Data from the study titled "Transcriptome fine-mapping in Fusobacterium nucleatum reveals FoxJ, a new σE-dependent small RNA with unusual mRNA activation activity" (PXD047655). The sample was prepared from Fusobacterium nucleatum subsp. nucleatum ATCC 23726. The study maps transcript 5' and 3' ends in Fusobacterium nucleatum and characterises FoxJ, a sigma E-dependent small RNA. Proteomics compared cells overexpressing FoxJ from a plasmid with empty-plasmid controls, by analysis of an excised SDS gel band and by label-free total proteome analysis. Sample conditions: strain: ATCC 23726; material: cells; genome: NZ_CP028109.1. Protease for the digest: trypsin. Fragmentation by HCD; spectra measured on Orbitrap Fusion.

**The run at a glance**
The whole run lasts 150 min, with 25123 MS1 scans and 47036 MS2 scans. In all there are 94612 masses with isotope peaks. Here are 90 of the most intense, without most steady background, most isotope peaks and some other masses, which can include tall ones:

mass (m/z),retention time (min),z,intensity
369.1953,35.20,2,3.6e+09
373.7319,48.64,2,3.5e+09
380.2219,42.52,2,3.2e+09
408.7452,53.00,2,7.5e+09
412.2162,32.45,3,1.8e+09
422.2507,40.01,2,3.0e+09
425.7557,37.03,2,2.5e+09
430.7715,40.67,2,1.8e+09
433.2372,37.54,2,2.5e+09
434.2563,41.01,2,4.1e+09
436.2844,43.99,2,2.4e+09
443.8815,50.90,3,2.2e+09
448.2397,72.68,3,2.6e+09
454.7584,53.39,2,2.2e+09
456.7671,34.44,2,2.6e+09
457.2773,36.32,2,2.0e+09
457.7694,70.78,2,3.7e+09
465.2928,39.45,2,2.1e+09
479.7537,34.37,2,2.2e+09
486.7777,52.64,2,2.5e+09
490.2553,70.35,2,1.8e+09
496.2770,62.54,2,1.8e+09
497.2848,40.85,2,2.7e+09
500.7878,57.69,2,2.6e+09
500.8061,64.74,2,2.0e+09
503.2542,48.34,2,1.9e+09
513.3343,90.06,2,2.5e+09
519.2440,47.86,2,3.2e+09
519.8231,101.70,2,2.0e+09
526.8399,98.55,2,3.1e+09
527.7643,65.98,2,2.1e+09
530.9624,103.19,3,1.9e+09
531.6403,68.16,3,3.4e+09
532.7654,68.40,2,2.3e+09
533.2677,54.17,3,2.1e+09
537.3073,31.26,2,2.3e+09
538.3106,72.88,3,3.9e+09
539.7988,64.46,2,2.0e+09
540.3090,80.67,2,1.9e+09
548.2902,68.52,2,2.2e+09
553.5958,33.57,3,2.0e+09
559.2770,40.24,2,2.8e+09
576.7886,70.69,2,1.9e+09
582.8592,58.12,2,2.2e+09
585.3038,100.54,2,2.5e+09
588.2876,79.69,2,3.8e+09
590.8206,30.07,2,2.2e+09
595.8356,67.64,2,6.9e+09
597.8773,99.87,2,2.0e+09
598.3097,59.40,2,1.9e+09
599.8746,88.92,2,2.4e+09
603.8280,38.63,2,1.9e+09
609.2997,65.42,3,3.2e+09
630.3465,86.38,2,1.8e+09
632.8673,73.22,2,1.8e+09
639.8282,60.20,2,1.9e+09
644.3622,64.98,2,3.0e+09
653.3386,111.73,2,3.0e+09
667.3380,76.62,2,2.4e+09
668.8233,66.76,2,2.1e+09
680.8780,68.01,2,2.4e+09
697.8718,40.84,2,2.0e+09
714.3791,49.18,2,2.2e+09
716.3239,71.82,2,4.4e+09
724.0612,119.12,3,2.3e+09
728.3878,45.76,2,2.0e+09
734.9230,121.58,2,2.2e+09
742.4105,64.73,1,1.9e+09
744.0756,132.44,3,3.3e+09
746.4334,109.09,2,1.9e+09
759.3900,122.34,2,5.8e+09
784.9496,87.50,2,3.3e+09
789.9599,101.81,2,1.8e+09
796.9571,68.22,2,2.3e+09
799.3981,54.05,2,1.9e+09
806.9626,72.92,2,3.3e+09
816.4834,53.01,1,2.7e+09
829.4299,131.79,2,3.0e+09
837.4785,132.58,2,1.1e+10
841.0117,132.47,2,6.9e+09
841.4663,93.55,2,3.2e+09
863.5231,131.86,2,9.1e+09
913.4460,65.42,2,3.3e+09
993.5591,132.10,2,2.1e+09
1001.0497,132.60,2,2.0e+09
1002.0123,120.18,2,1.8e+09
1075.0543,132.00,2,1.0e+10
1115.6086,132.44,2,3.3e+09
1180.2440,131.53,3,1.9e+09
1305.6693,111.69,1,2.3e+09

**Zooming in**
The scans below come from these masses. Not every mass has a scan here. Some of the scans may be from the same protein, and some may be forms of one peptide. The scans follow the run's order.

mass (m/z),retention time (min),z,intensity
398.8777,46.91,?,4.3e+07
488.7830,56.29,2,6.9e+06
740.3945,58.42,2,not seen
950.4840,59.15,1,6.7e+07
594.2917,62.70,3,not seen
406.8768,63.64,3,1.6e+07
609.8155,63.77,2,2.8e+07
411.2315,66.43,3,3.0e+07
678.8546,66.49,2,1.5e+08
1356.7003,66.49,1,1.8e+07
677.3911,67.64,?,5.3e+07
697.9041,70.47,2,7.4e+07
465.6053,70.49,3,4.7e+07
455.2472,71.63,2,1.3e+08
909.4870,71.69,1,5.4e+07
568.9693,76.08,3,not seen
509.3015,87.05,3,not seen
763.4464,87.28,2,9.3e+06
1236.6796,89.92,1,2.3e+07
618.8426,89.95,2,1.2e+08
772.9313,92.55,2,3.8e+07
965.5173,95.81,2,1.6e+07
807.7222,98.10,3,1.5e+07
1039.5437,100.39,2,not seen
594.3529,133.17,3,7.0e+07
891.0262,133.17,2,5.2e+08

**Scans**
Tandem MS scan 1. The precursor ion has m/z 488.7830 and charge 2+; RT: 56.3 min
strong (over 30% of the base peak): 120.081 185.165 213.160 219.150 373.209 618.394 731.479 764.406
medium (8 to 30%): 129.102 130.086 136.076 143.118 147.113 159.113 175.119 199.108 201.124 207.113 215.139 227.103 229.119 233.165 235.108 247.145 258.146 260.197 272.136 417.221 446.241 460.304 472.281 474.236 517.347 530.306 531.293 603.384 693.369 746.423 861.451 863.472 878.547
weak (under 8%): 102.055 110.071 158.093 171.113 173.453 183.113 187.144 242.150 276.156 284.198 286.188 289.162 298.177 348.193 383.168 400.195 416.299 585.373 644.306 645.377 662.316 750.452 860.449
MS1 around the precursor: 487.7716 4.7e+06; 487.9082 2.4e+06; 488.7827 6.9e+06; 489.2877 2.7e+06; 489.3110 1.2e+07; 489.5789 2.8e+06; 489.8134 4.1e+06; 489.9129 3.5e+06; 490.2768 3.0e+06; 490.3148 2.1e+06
Fragment ions: Imm-Y (136.076) | y1-NH3+ (158.093) | y1+ (175.119) | a2+ (185.165) | b2+ (213.160) | y2-NH3+ (272.136) | b3+ (284.198) | y2+ (289.162) | int. AYL (348.193) | y3-NH3+ (400.195) | y3+ (417.221) | y4+ (530.306) | y5+ (693.369) | y6+ (764.406) | y7+ (863.472)
Best hit: LVAYLQNR - 99%
Probable second peptide in the scan: VFLTTLRK, charge 2, m/z 489.31; its peaks: y1+ (147.113) | b2+ (247.145) | y3+ (416.299) | y4+ (517.347) | y5+ (618.394) | y6+ (731.479) | y7+ (878.547)

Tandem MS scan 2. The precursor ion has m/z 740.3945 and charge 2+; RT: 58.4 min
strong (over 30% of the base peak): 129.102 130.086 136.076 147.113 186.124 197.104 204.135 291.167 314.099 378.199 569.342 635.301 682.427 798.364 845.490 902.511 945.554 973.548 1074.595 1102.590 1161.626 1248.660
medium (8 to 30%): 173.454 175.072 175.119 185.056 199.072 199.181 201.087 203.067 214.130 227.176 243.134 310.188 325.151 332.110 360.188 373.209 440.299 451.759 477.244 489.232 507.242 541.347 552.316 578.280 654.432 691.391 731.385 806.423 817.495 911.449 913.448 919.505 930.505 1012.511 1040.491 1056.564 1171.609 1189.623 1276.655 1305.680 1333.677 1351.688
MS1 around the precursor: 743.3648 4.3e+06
Fragment ions: y1-H2O+ (129.102) | y1-NH3+ (130.086) | Imm-Y (136.076) | y1+ (147.113) | int. SS (175.072) | y2-H2O+ (186.124) | b2-NH3+ (197.104) | int. II-CO (199.181) | int. AE (201.087) | y2+ (204.135) | b2+ (214.130) | int. II (227.176) | int. IE (243.134) | y3+ (291.167) | b3-NH3+ (310.188) | y4-H2O+ (360.188) | y4+ (378.199) | b4+ (440.299) | b8++ (451.759) | y5-H2O+ (489.232) | y5+ (507.242) | a5+ (541.347) | b5-NH3+ (552.316) | b5+ (569.342) | y6+ (578.280) | y7+ (635.301) | a6+ (654.432) | b6+ (682.427) | parent-H2O++ (731.385) | y8+ (798.364) | a7+ (817.495) | b7+ (845.490) | b8+ (902.511) | y9+ (911.449) | a9+ (945.554) | b9+ (973.548) | y10+ (1040.491) | a10+ (1074.595) | b10+ (1102.590) | a11+ (1161.626) | b11-H2O+ (1171.609) | b11+ (1189.623) | y12-H2O+ (1248.660) | b12+ (1276.655) | a13+ (1305.680) | b13+ (1333.677)
Best hit: GRIIEIYGAESSGK - 99%

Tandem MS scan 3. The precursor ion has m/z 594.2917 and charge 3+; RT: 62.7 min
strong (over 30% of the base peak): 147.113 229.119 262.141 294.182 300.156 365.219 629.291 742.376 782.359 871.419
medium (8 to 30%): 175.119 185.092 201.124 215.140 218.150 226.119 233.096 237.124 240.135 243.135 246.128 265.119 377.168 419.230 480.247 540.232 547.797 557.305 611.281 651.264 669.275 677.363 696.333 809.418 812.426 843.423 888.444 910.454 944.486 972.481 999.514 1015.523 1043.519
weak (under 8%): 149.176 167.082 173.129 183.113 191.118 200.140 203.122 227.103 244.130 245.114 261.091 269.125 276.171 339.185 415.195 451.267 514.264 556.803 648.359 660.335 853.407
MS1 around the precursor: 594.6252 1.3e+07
Fragment ions: y1+ (175.119) | a2+ (246.128) | y5++ (339.185) | y3+ (451.267) | y5-NH3+ (660.335) | y5+ (677.363)
Best hit: C(cam)INLKEESEPEIYR with an M+1 precursor - 25%

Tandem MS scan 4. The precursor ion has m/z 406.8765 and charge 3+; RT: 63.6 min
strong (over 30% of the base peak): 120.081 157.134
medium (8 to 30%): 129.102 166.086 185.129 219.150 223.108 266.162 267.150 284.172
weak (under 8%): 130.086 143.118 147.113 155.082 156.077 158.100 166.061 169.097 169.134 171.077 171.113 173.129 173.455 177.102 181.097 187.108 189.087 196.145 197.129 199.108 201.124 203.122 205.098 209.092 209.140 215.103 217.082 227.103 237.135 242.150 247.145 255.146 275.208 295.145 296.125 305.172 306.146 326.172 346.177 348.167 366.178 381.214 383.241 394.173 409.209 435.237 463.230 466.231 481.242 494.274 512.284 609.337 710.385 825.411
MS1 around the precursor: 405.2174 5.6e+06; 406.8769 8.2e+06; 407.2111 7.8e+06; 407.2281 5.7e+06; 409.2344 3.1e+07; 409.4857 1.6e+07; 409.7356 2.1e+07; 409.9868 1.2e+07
Fragment ions: Imm-F (120.081) | y1-H2O+ (129.102) | y1-NH3+ (130.086) | y1+ (147.113) | int. TP-CO (171.113) | int. TP-H2O (181.097) | int. VD-CO (187.108) | int. DT-CO (189.087) | int. TP (199.108) | int. PE-H2O (209.092) | int. VH-CO (209.140) | int. VD (215.103) | int. DT (217.082) | int. FV-CO (219.150) | int. PE (227.103) | int. VH (237.135) | int. FV (247.145) | y2-H2O+ (266.162) | a2+ (267.150) | y2+ (284.172) | b2+ (295.145) | y5++ (305.172) | int. PEV (326.172) | int. EVH-H2O (348.167) | int. EVH (366.178) | y3+ (383.241) | int. PEVH (463.230) | y4-H2O+ (494.274) | y4+ (512.284) | y5+ (609.337) | y6+ (710.385) | y7+ (825.411)
Best hit: FFVDTPEVHK - 99%

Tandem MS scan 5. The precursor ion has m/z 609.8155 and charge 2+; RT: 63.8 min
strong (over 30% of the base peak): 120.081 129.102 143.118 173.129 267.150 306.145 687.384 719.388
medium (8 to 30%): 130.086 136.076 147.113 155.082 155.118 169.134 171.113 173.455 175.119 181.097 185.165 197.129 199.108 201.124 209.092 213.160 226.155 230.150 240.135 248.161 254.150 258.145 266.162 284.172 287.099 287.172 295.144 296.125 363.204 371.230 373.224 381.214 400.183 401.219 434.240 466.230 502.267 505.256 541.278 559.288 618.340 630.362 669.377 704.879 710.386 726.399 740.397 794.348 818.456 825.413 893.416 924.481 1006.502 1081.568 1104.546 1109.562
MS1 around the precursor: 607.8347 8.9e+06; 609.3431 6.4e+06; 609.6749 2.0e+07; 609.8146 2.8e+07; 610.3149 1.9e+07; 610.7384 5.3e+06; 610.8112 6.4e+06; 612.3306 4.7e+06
The same neutral mass as scan 4, in a different charge state and at about the same time. Shared peaks include scan 4's b2+, y1+, y2+, y6+ and y7+.
Fragment ions: Imm-F (120.081) | y1-H2O+ (129.102) | y1-NH3+ (130.086) | y1+ (147.113) | y2-H2O+ (266.162) | a2+ (267.150) | y2+ (284.172) | b2+ (295.144) | y6+ (710.386) | y7+ (825.413) | y8+ (924.481)
Best hit: FFVDTPEVHK - 90%
Probable second peptide in the scan: IGNDVTLGMAAR, charge 2, m/z 609.32; its peaks: b2+ (171.113) | y1+ (175.119) | b4+ (400.183) | y5+ (505.256) | y6+ (618.340) | y7+ (719.388) | y8+ (818.456) | y11+ (1104.546)

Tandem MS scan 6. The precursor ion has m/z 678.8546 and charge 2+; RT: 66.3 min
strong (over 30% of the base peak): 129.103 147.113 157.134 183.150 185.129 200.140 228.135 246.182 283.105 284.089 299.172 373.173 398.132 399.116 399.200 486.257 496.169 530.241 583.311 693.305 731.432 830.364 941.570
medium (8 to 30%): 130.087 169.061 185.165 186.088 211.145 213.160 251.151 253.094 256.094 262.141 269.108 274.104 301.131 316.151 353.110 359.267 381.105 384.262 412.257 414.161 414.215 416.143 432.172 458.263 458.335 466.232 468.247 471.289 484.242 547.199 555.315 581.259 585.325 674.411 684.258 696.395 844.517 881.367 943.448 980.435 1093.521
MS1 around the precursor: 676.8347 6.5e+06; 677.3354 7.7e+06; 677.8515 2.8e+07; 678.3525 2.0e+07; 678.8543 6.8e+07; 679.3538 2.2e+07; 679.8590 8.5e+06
Fragment ions: y1-H2O+ (129.103) | y1-NH3+ (130.087) | y1+ (147.113) | b2-NH3+ (169.061) | b2+ (186.088) | y2+ (246.182) | int. GSE-H2O (256.094) | int. GSE (274.104) | b3-H2O+ (283.105) | b3-NH3+ (284.089) | int. SEV (316.151) | y3+ (359.267) | int. GSEV (373.173) | b4-H2O+ (398.132) | b4-NH3+ (399.116) | b4+ (416.143) | y4+ (458.335) | y9++ (471.289) | int. PIGSE (484.242) | b5-NH3+ (496.169) | int. PIGSEV (583.311) | y6+ (674.411) | y7+ (731.432) | y8+ (844.517) | b9-H2O+ (881.367) | y9+ (941.570) | b10-H2O+ (980.435) | b11-H2O+ (1093.521)
Best hit: QGDDPIGSEVIVK - 99%
Probable second peptide in the scan: ALNIIHYMHDK, charge 2, m/z 677.85; its peaks: b2+ (185.129) | y2+ (262.141) | b3+ (299.172) | y3+ (399.200) | b4+ (412.257) | y4+ (530.241) | y5+ (693.305) | y6+ (830.364) | y7+ (943.448)

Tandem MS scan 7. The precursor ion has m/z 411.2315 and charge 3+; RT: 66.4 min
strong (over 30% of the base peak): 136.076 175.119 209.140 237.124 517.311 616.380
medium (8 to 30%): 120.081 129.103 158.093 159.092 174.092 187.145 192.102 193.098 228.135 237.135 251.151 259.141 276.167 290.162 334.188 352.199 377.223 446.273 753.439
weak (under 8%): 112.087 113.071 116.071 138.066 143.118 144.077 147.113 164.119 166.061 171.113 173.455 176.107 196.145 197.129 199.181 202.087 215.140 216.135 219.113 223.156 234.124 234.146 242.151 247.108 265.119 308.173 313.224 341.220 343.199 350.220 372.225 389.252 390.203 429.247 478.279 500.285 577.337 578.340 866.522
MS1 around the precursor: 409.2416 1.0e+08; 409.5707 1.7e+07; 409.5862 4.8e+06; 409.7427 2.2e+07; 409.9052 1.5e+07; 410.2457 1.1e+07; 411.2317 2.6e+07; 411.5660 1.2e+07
Fragment ions: Imm-R-NH3 (112.087) | Imm-Y (136.076) | int. VA-CO (143.118) | y1-NH3+ (158.093) | int. VA (171.113) | y1+ (175.119) | int. TL-CO (187.145) | int. TL-H2O (197.129) | int. HV-CO (209.140) | int. TL (215.140) | int. LH-CO (223.156) | int. VAG (228.135) | a2+ (237.124) | int. HV (237.135) | int. AGL (242.151) | b2-H2O+ (247.108) | int. LH (251.151) | y2-NH3+ (259.141) | b2+ (265.119) | y2+ (276.167) | int. HVA (308.173) | int. TLH-H2O (334.188) | int. VAGL (341.220) | int. AGLT (343.199) | int. LHV (350.220) | int. TLH (352.199) | y3-NH3+ (372.225) | y7++ (377.223) | y3+ (389.252) | y4-NH3+ (429.247) | y4+ (446.273) | y5-NH3+ (500.285) | y5+ (517.311) | y6+ (616.380) | y7+ (753.439) | y8+ (866.522)
Best hit: TYTLHVAGLTR - 99%

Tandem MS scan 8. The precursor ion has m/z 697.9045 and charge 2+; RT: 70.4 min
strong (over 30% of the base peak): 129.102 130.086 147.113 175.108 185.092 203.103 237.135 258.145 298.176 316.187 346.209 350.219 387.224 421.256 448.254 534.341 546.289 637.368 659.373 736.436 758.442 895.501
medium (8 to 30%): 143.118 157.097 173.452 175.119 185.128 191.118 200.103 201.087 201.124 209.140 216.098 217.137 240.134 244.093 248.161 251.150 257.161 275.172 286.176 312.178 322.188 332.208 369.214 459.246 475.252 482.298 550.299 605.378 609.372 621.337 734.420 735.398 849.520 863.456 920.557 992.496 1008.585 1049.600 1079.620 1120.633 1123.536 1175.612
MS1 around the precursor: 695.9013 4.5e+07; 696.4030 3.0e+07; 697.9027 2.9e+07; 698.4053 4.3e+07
Fragment ions: y1-H2O+ (129.102) | y1-NH3+ (130.086) | y1+ (147.113) | a2+ (175.108) | b2-H2O+ (185.092) | int. LA (185.128) | int. AQ (200.103) | int. AE (201.087) | b2+ (203.103) | int. HV-CO (209.140) | int. HV (237.135) | int. LH (251.150) | y2-H2O+ (257.161) | y2-NH3+ (258.145) | y2+ (275.172) | int. TLA (286.176) | b3-H2O+ (298.176) | b3+ (316.187) | int. ALH (322.188) | y3+ (346.209) | int. LHV (350.219) | b4-H2O+ (369.214) | b4+ (387.224) | int. ALHV (421.256) | y8++ (448.254) | y4+ (475.252) | b5-H2O+ (482.298) | y5+ (546.289) | a6+ (609.372) | b6+ (637.368) | y6+ (659.373) | b7+ (736.436) | y7+ (758.442) | b8+ (849.520) | y8+ (895.501) | b9+ (920.557) | y9+ (1008.585) | b10+ (1049.600) | y10+ (1079.620) | b11+ (1120.633)
Best hit: TTLALHVIAEAQK - 99%
Probable second peptide in the scan: SGQMEQYLFHR, charge 2, m/z 698.33; its peaks: y1+ (175.119) | y2+ (312.178) | y3+ (459.246) | y5+ (735.398) | y6+ (863.456) | y7+ (992.496) | y8+ (1123.536)

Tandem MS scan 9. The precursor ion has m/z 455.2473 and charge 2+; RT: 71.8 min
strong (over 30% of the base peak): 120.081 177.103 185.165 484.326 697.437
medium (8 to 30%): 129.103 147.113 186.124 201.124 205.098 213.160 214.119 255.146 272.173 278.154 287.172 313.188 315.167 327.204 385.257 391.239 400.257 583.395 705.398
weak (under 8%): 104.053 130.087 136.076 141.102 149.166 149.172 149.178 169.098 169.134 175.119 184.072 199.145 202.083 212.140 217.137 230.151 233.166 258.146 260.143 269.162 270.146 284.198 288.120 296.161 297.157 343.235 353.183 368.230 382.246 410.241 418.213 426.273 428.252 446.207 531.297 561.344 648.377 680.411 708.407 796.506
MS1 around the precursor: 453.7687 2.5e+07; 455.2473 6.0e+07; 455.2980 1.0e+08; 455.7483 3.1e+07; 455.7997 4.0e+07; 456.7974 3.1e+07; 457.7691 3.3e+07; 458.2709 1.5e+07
Fragment ions: Imm-M (104.053) | Imm-F (120.081) | y1-H2O+ (129.103) | y1-NH3+ (130.087) | y1+ (147.113) | a2+ (177.103) | int. GSG-H2O (184.072) | int. GSG (202.083) | b2+ (205.098) | int. SGL (258.146) | y2-H2O+ (260.143) | y2+ (278.154) | int. GLI (284.198) | int. GSGL (315.167) | y3+ (391.239) | y5+ (561.344) | y6+ (648.377) | y7+ (705.398)
Best hit: GFGSGLIMK - 99%
Probable second peptide in the scan: LVNVVLPR, charge 2, m/z 455.30; its peaks: y1+ (175.119) | b2+ (213.160) | y2+ (272.173) | b3+ (327.204) | y3+ (385.257) | b4+ (426.273) | y4+ (484.326) | y5+ (583.395) | y6+ (697.437) | y7+ (796.506)

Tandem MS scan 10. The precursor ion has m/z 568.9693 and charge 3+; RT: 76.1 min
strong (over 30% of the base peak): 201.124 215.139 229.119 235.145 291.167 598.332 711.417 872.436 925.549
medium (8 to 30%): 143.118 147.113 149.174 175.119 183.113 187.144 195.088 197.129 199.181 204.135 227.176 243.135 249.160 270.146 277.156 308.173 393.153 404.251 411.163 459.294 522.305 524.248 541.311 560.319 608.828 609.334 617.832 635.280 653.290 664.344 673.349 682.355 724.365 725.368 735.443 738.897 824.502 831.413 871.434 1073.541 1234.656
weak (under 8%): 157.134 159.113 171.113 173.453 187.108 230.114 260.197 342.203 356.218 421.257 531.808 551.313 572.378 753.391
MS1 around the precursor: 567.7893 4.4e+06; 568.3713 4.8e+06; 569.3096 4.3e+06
Fragment ions: int. LG-CO (143.118) | y1+ (147.113) | int. LG (171.113) | y2-NH3+ (187.108) | int. TI-CO (187.144) | int. GH (195.088) | int. TI-H2O (197.129) | int. IL-CO (199.181) | a2+ (201.124) | y2+ (204.135) | int. TI (215.139) | int. IL (227.176) | b2+ (229.119) | int. EL (243.135) | y3+ (291.167) | int. LGH (308.173) | b3+ (342.203) | y4+ (404.251) | int. N(deam)GHT (411.163) | int. ILGH (421.257) | y10++ (531.808) | y5+ (541.311) | y11-H2O++ (551.313) | y11++ (560.319) | y6+ (598.332) | y12-H2O++ (608.828) | y12++ (617.832) | y13-H2O++ (673.349) | y13++ (682.355) | y7+ (711.417) | y14++ (738.897) | y8+ (824.502) | y9+ (925.549) | y12+ (1234.656)
Best hit: VELEN(deam)GHTILGHISGK - 99%

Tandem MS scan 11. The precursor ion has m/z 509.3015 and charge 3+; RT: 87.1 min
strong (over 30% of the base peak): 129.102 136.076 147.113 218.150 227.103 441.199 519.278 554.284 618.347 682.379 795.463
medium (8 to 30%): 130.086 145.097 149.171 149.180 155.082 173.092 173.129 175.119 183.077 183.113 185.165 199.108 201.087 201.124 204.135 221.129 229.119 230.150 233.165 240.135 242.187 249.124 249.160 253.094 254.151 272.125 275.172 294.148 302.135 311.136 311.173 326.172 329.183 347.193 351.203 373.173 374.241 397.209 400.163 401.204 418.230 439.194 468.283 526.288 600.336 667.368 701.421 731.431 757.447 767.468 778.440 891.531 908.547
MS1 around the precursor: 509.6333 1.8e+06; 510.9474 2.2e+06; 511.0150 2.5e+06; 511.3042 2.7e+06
Fragment ions: y1-H2O+ (129.102) | y1-NH3+ (130.086) | int. TA-CO (145.097) | y1+ (147.113) | int. TA-H2O (155.082) | int. TA (173.092) | int. AE-H2O (183.077) | int. PE-CO (199.108) | int. AE (201.087) | y2-NH3+ (201.124) | y2+ (218.150) | int. PE (227.103) | int. EV (229.119) | b2+ (242.187) | int. AEA (272.125) | b5-H2O++ (275.172) | int. TAE (302.135) | int. PEV (326.172) | y3-H2O+ (329.183) | y3+ (347.193) | int. TAEA (373.173) | y4-NH3+ (401.204) | y4+ (418.230) | int. PEVD (441.199) | b4+ (468.283) | y5+ (519.278) | int. PEVDL (554.284) | y6-H2O+ (600.336) | y6+ (618.347) | int. PEVDLI (667.368) | b6+ (682.379) | y7+ (731.431) | a7+ (767.468) | b7-NH3+ (778.440) | b7+ (795.463) | b8+ (908.547)
Best hit: KLPEVDLIVTAEAK - 99%

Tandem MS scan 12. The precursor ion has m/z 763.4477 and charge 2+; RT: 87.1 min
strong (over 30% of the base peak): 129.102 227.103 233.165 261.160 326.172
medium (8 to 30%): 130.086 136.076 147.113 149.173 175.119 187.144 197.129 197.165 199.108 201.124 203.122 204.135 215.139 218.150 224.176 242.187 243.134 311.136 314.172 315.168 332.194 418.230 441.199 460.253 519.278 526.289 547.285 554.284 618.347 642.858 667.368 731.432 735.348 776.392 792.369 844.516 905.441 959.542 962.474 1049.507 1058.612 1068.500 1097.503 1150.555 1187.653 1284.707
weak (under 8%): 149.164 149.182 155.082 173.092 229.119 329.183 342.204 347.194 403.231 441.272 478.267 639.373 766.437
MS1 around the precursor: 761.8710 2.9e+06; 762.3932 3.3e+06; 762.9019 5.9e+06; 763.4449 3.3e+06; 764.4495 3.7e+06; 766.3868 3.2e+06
Same neutral mass as scan 11, at another charge and at about the same time. Recurring here: that scan's b2+, y1+, y2+, y3+, y4+, y5+, y6+ and y7+.
Fragment ions: y1-H2O+ (129.102) | y1-NH3+ (130.086) | y1+ (147.113) | y2-NH3+ (201.124) | y2+ (218.150) | b2-H2O+ (224.176) | b2+ (242.187) | int. PEV (326.172) | y3-H2O+ (329.183) | int. DLI (342.204) | y3+ (347.194) | y4+ (418.230) | int. PEVD (441.199) | int. VDLI (441.272) | y5+ (519.278) | int. PEVDL (554.284) | y6+ (618.347) | y12++ (642.858) | int. PEVDLI (667.368) | y7+ (731.432) | y8+ (844.516) | y9+ (959.542) | y10+ (1058.612) | y11+ (1187.653) | y12+ (1284.707)
Best hit: KLPEVDLIVTAEAK - 99%

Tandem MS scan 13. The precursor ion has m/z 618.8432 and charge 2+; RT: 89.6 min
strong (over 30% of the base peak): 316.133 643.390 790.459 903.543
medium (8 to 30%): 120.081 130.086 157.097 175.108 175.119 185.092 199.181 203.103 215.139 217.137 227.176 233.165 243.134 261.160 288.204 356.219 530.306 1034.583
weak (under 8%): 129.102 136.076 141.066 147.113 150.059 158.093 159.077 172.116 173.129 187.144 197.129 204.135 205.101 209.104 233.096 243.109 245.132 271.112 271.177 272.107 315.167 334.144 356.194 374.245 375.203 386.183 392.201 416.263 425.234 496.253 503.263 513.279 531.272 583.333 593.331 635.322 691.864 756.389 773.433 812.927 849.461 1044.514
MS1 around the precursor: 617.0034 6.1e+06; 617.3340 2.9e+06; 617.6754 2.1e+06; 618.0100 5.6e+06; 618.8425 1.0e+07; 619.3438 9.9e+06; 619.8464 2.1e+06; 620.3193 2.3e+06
Fragment ions: Imm-F (120.081) | y1-NH3+ (158.093) | a2+ (175.108) | y1+ (175.119) | b2-H2O+ (185.092) | b2+ (203.103) | int. TM-CO (205.101) | int. MI-CO (217.137) | int. TM (233.096) | int. IF-CO (233.165) | int. NQ (243.109) | int. MI (245.132) | int. IF (261.160) | y2-NH3+ (271.177) | y2+ (288.204) | b3-H2O+ (316.133) | b3+ (334.144) | int. INQ (356.194) | int. IFI (374.245) | int. FIN (375.203) | int. MIF (392.201) | y3+ (416.263) | int. FINQ (503.263) | y4-NH3+ (513.279) | y4+ (530.306) | y5+ (643.390) | y6-NH3+ (773.433) | y6+ (790.459) | y7+ (903.543) | y8+ (1034.583)
Best hit: TTMIFINQIR - 99%

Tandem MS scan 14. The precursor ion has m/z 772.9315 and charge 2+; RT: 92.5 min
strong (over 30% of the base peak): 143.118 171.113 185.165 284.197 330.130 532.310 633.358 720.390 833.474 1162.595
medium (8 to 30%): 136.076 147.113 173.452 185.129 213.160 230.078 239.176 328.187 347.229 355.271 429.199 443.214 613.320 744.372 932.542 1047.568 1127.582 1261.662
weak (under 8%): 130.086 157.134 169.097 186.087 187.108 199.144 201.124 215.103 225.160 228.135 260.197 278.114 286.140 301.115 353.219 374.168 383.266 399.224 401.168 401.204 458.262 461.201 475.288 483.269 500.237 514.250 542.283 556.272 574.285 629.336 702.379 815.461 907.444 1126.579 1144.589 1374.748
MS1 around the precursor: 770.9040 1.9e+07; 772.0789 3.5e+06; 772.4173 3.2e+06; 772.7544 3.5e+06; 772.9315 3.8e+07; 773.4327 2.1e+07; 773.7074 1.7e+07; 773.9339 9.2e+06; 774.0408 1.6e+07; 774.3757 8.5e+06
Fragment ions: y1-NH3+ (130.086) | a2+ (143.118) | y1+ (147.113) | int. AL-CO (157.134) | b2+ (171.113) | int. AL (185.129) | int. LV-CO (185.165) | int. GQ (186.087) | int. VD-CO (187.108) | int. IS (201.124) | int. LV (213.160) | int. VD (215.103) | y2+ (260.197) | b3+ (284.197) | int. LVD (328.187) | int. VDD (330.130) | y3+ (347.229) | a4+ (355.271) | int. STGQ (374.168) | b4+ (383.266) | int. ALVD (399.224) | int. VDDV (429.199) | int. LVDD (443.214) | y4-NH3+ (458.262) | y4+ (475.288) | y5+ (532.310) | b6+ (613.320) | y6+ (633.358) | y7-H2O+ (702.379) | y7+ (720.390) | y8-H2O+ (815.461) | y8+ (833.474) | y9+ (932.542) | y10+ (1047.568) | y11-H2O+ (1144.589) | y11+ (1162.595) | y12+ (1261.662) | y13+ (1374.748)
Best hit: VALVDDVISTGQSLK - 99%

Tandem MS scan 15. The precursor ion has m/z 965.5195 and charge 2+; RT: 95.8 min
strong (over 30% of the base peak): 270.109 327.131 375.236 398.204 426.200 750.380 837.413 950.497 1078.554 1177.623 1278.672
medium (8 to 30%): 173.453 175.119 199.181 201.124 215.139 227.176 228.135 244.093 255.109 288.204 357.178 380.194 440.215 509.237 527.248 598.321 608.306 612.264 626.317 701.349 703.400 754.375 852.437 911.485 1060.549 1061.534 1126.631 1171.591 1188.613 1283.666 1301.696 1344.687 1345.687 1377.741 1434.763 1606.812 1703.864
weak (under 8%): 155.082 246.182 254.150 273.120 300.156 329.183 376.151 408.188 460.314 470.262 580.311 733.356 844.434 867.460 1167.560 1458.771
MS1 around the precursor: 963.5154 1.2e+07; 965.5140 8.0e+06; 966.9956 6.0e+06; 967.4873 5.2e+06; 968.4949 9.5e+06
Fragment ions: int. PG (155.082) | y1+ (175.119) | a2+ (199.181) | int. VT (201.124) | b2+ (227.176) | int. VQ (228.135) | int. PGD (270.109) | int. PGDG (327.131) | int. TVQ (329.183) | y3+ (375.236) | int. PYD (376.151) | int. PGDGV (426.200) | int. PGDGVT (527.248) | y10-H2O++ (580.311) | y6-NH3+ (733.356) | y6+ (750.380) | y7+ (837.413) | y16++ (852.437) | y8+ (950.497) | y9-H2O+ (1060.549) | y9-NH3+ (1061.534) | y9+ (1078.554) | y10+ (1177.623) | y11+ (1278.672) | y12+ (1377.741) | y13+ (1434.763) | y15+ (1606.812) | y16+ (1703.864)
Best hit: ILPGDGVTVQISPYDLSR - 99%

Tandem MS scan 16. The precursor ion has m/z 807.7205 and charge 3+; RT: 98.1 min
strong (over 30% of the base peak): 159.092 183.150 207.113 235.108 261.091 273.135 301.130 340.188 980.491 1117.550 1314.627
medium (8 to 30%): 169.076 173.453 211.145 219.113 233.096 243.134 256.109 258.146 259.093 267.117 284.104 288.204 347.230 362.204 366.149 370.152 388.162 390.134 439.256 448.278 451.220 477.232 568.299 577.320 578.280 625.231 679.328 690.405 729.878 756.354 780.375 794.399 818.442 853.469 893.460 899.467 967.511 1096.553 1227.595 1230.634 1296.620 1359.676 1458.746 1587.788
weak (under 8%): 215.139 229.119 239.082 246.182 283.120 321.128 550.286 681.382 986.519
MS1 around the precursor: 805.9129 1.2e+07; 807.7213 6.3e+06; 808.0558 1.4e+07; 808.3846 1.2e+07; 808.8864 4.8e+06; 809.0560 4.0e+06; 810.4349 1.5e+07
Fragment ions: a2+ (207.113) | b2+ (235.108) | y2-NH3+ (258.146) | int. EPI (340.188) | y3+ (362.204) | b3+ (366.149) | int. MEE (390.134) | int. PIEV (439.256) | y4+ (477.232) | int. PIEVE (568.299) | y5+ (578.280) | y6+ (679.328) | int. PIEVEL (681.382) | y13++ (729.878) | y7+ (780.375) | y14++ (794.399) | y8+ (893.460) | y16++ (899.467) | y9+ (980.491) | y10+ (1117.550) | y11+ (1230.634) | y12+ (1359.676) | y13+ (1458.746) | y14+ (1587.788)
Best hit: AYMEEPIEVELHSITTTDSQK - 99%
Probable second peptide in the scan: NWSMENYIETTVK, charge 2, m/z 807.88; its peaks: y2+ (246.182) | b2+ (301.130) | y3+ (347.230) | b3+ (388.162) | y4+ (448.278) | y5+ (577.320) | y6+ (690.405) | y7+ (853.469) | y8+ (967.511) | y9+ (1096.553) | y10+ (1227.595) | y11+ (1314.627)

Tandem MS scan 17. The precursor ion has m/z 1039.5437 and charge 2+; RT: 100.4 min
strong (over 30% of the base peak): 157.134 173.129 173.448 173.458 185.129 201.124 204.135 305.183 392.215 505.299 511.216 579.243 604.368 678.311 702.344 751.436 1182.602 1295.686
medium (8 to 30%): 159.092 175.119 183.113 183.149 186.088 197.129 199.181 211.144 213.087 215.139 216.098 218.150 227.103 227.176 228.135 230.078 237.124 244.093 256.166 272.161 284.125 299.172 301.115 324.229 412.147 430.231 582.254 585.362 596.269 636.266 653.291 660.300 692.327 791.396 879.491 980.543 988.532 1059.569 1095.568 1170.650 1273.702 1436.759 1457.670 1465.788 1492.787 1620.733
Fragment ions: a2+ (157.134) | b2+ (185.129) | y2+ (204.135) | b3+ (256.166) | int. LAN (299.172) | int. NEG (301.115) | y3+ (305.183) | y4+ (392.215) | y5+ (505.299) | b6-NH3+ (596.269) | y6+ (604.368) | b7-NH3+ (653.291) | y7+ (751.436) | y9+ (879.491) | y10+ (980.543) | y11+ (1095.568) | y12+ (1182.602) | y13+ (1295.686) | y15+ (1465.788)
Best hit: ALANNEGILSDTGAFVISTGK - 99%

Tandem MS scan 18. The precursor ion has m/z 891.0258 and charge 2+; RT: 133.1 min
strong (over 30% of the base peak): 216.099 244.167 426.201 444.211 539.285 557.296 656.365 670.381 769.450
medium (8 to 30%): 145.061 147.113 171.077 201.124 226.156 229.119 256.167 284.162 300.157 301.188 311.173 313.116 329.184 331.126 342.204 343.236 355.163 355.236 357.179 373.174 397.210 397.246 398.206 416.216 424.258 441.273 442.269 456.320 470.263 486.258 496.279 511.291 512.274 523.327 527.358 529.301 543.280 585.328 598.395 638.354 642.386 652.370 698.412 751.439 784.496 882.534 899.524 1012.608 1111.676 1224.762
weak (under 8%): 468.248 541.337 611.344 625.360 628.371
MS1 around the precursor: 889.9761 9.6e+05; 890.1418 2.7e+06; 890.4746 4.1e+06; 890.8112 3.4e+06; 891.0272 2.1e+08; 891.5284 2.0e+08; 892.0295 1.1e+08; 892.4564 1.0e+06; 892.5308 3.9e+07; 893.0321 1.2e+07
Fragment ions: b2+ (145.061) | y1+ (147.113) | int. ID-CO (201.124) | b3+ (216.099) | y2-H2O+ (226.156) | int. ID (229.119) | y2+ (244.167) | int. AAL (256.167) | int. AID (300.157) | a4+ (301.188) | b4-H2O+ (311.173) | b4+ (329.184) | int. IDL (342.204) | y3+ (343.236) | int. VAAL (355.236) | int. GAID (357.179) | int. DSVA (373.174) | a5+ (416.216) | b5-H2O+ (426.201) | int. DLIV (441.273) | b5+ (444.211) | y4+ (456.320) | y5+ (527.358) | a6+ (529.301) | b6-H2O+ (539.285) | b6+ (557.296) | y6+ (598.395) | a7+ (642.386) | b7-H2O+ (652.370) | b7+ (670.381) | b8-H2O+ (751.439) | b8+ (769.450) | y8+ (784.496) | b9+ (882.534) | y9+ (899.524) | y10+ (1012.608) | y11+ (1111.676) | y12+ (1224.762)
Best hit: SGAIDLIVIDSVAALVPK - 99%

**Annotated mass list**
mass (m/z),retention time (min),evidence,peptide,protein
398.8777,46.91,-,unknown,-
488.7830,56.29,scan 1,LVAYLQNR,pckA
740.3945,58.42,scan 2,GRIIEIYGAESSGK,recA
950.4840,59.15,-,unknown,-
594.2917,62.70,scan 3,C(cam)INLKEESEPEIYR with an M+1 precursor (only a guess),"pckA, if the peptide is right"
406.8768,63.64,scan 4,FFVDTPEVHK,pckA
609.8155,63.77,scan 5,FFVDTPEVHK,pckA
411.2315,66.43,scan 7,TYTLHVAGLTR,Phosphoribosyl transferase domain protein (D5RAA9)
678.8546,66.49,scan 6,QGDDPIGSEVIVK,recA
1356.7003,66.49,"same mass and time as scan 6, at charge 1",QGDDPIGSEVIVK,recA
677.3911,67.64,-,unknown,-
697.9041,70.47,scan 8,TTLALHVIAEAQK,recA
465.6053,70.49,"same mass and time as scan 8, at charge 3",TTLALHVIAEAQK,recA
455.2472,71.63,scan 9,GFGSGLIMK,recA
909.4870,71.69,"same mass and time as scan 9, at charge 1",GFGSGLIMK,recA
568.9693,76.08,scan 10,VELEN(deam)GHTILGHISGK,infA
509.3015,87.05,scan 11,KLPEVDLIVTAEAK,Phosphoribosyl transferase domain protein (D5RAA9)
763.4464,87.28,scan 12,KLPEVDLIVTAEAK,Phosphoribosyl transferase domain protein (D5RAA9)
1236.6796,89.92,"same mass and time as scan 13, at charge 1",TTMIFINQIR,recA
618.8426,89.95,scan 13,TTMIFINQIR,recA
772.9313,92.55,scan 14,VALVDDVISTGQSLK,Phosphoribosyl transferase domain protein (D5RAA9)
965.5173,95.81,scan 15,ILPGDGVTVQISPYDLSR,infA
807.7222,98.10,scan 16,AYMEEPIEVELHSITTTDSQK,Phosphoribosyl transferase domain protein (D5RAA9)
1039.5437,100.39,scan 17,ALANNEGILSDTGAFVISTGK,pckA
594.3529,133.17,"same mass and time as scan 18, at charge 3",SGAIDLIVIDSVAALVPK,recA
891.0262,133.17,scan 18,SGAIDLIVIDSVAALVPK,recA

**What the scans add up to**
- Scans 1, 4, 5 and 17: 3 peptides of Phosphoenolpyruvate carboxykinase (ATP) (pckA, Q8REI2). These scans cover residues 28-48, 58-67 and 89-96 of its 525 residues. Scan 3 may belong here too.
- Scans 2, 6, 8, 9, 13 and 18: 6 peptides of Protein RecA (recA, Q8RFY0). These scans cover residues 34-42, 73-99, 149-166, 201-210 and 247-259 of its 378 residues.
- Scans 7, 11, 12, 14 and 16: 4 peptides of Phosphoribosyl transferase domain protein (HMPREF0397_0144, D5RAA9). These scans cover residues 3-13, 48-61, 87-107 and 123-137 of its 177 residues.
- Scans 10 and 15: 2 peptides of Translation initiation factor IF-1 (infA, Q8R5W2). These scans cover residues 24-39 and 47-64 of its 73 residues.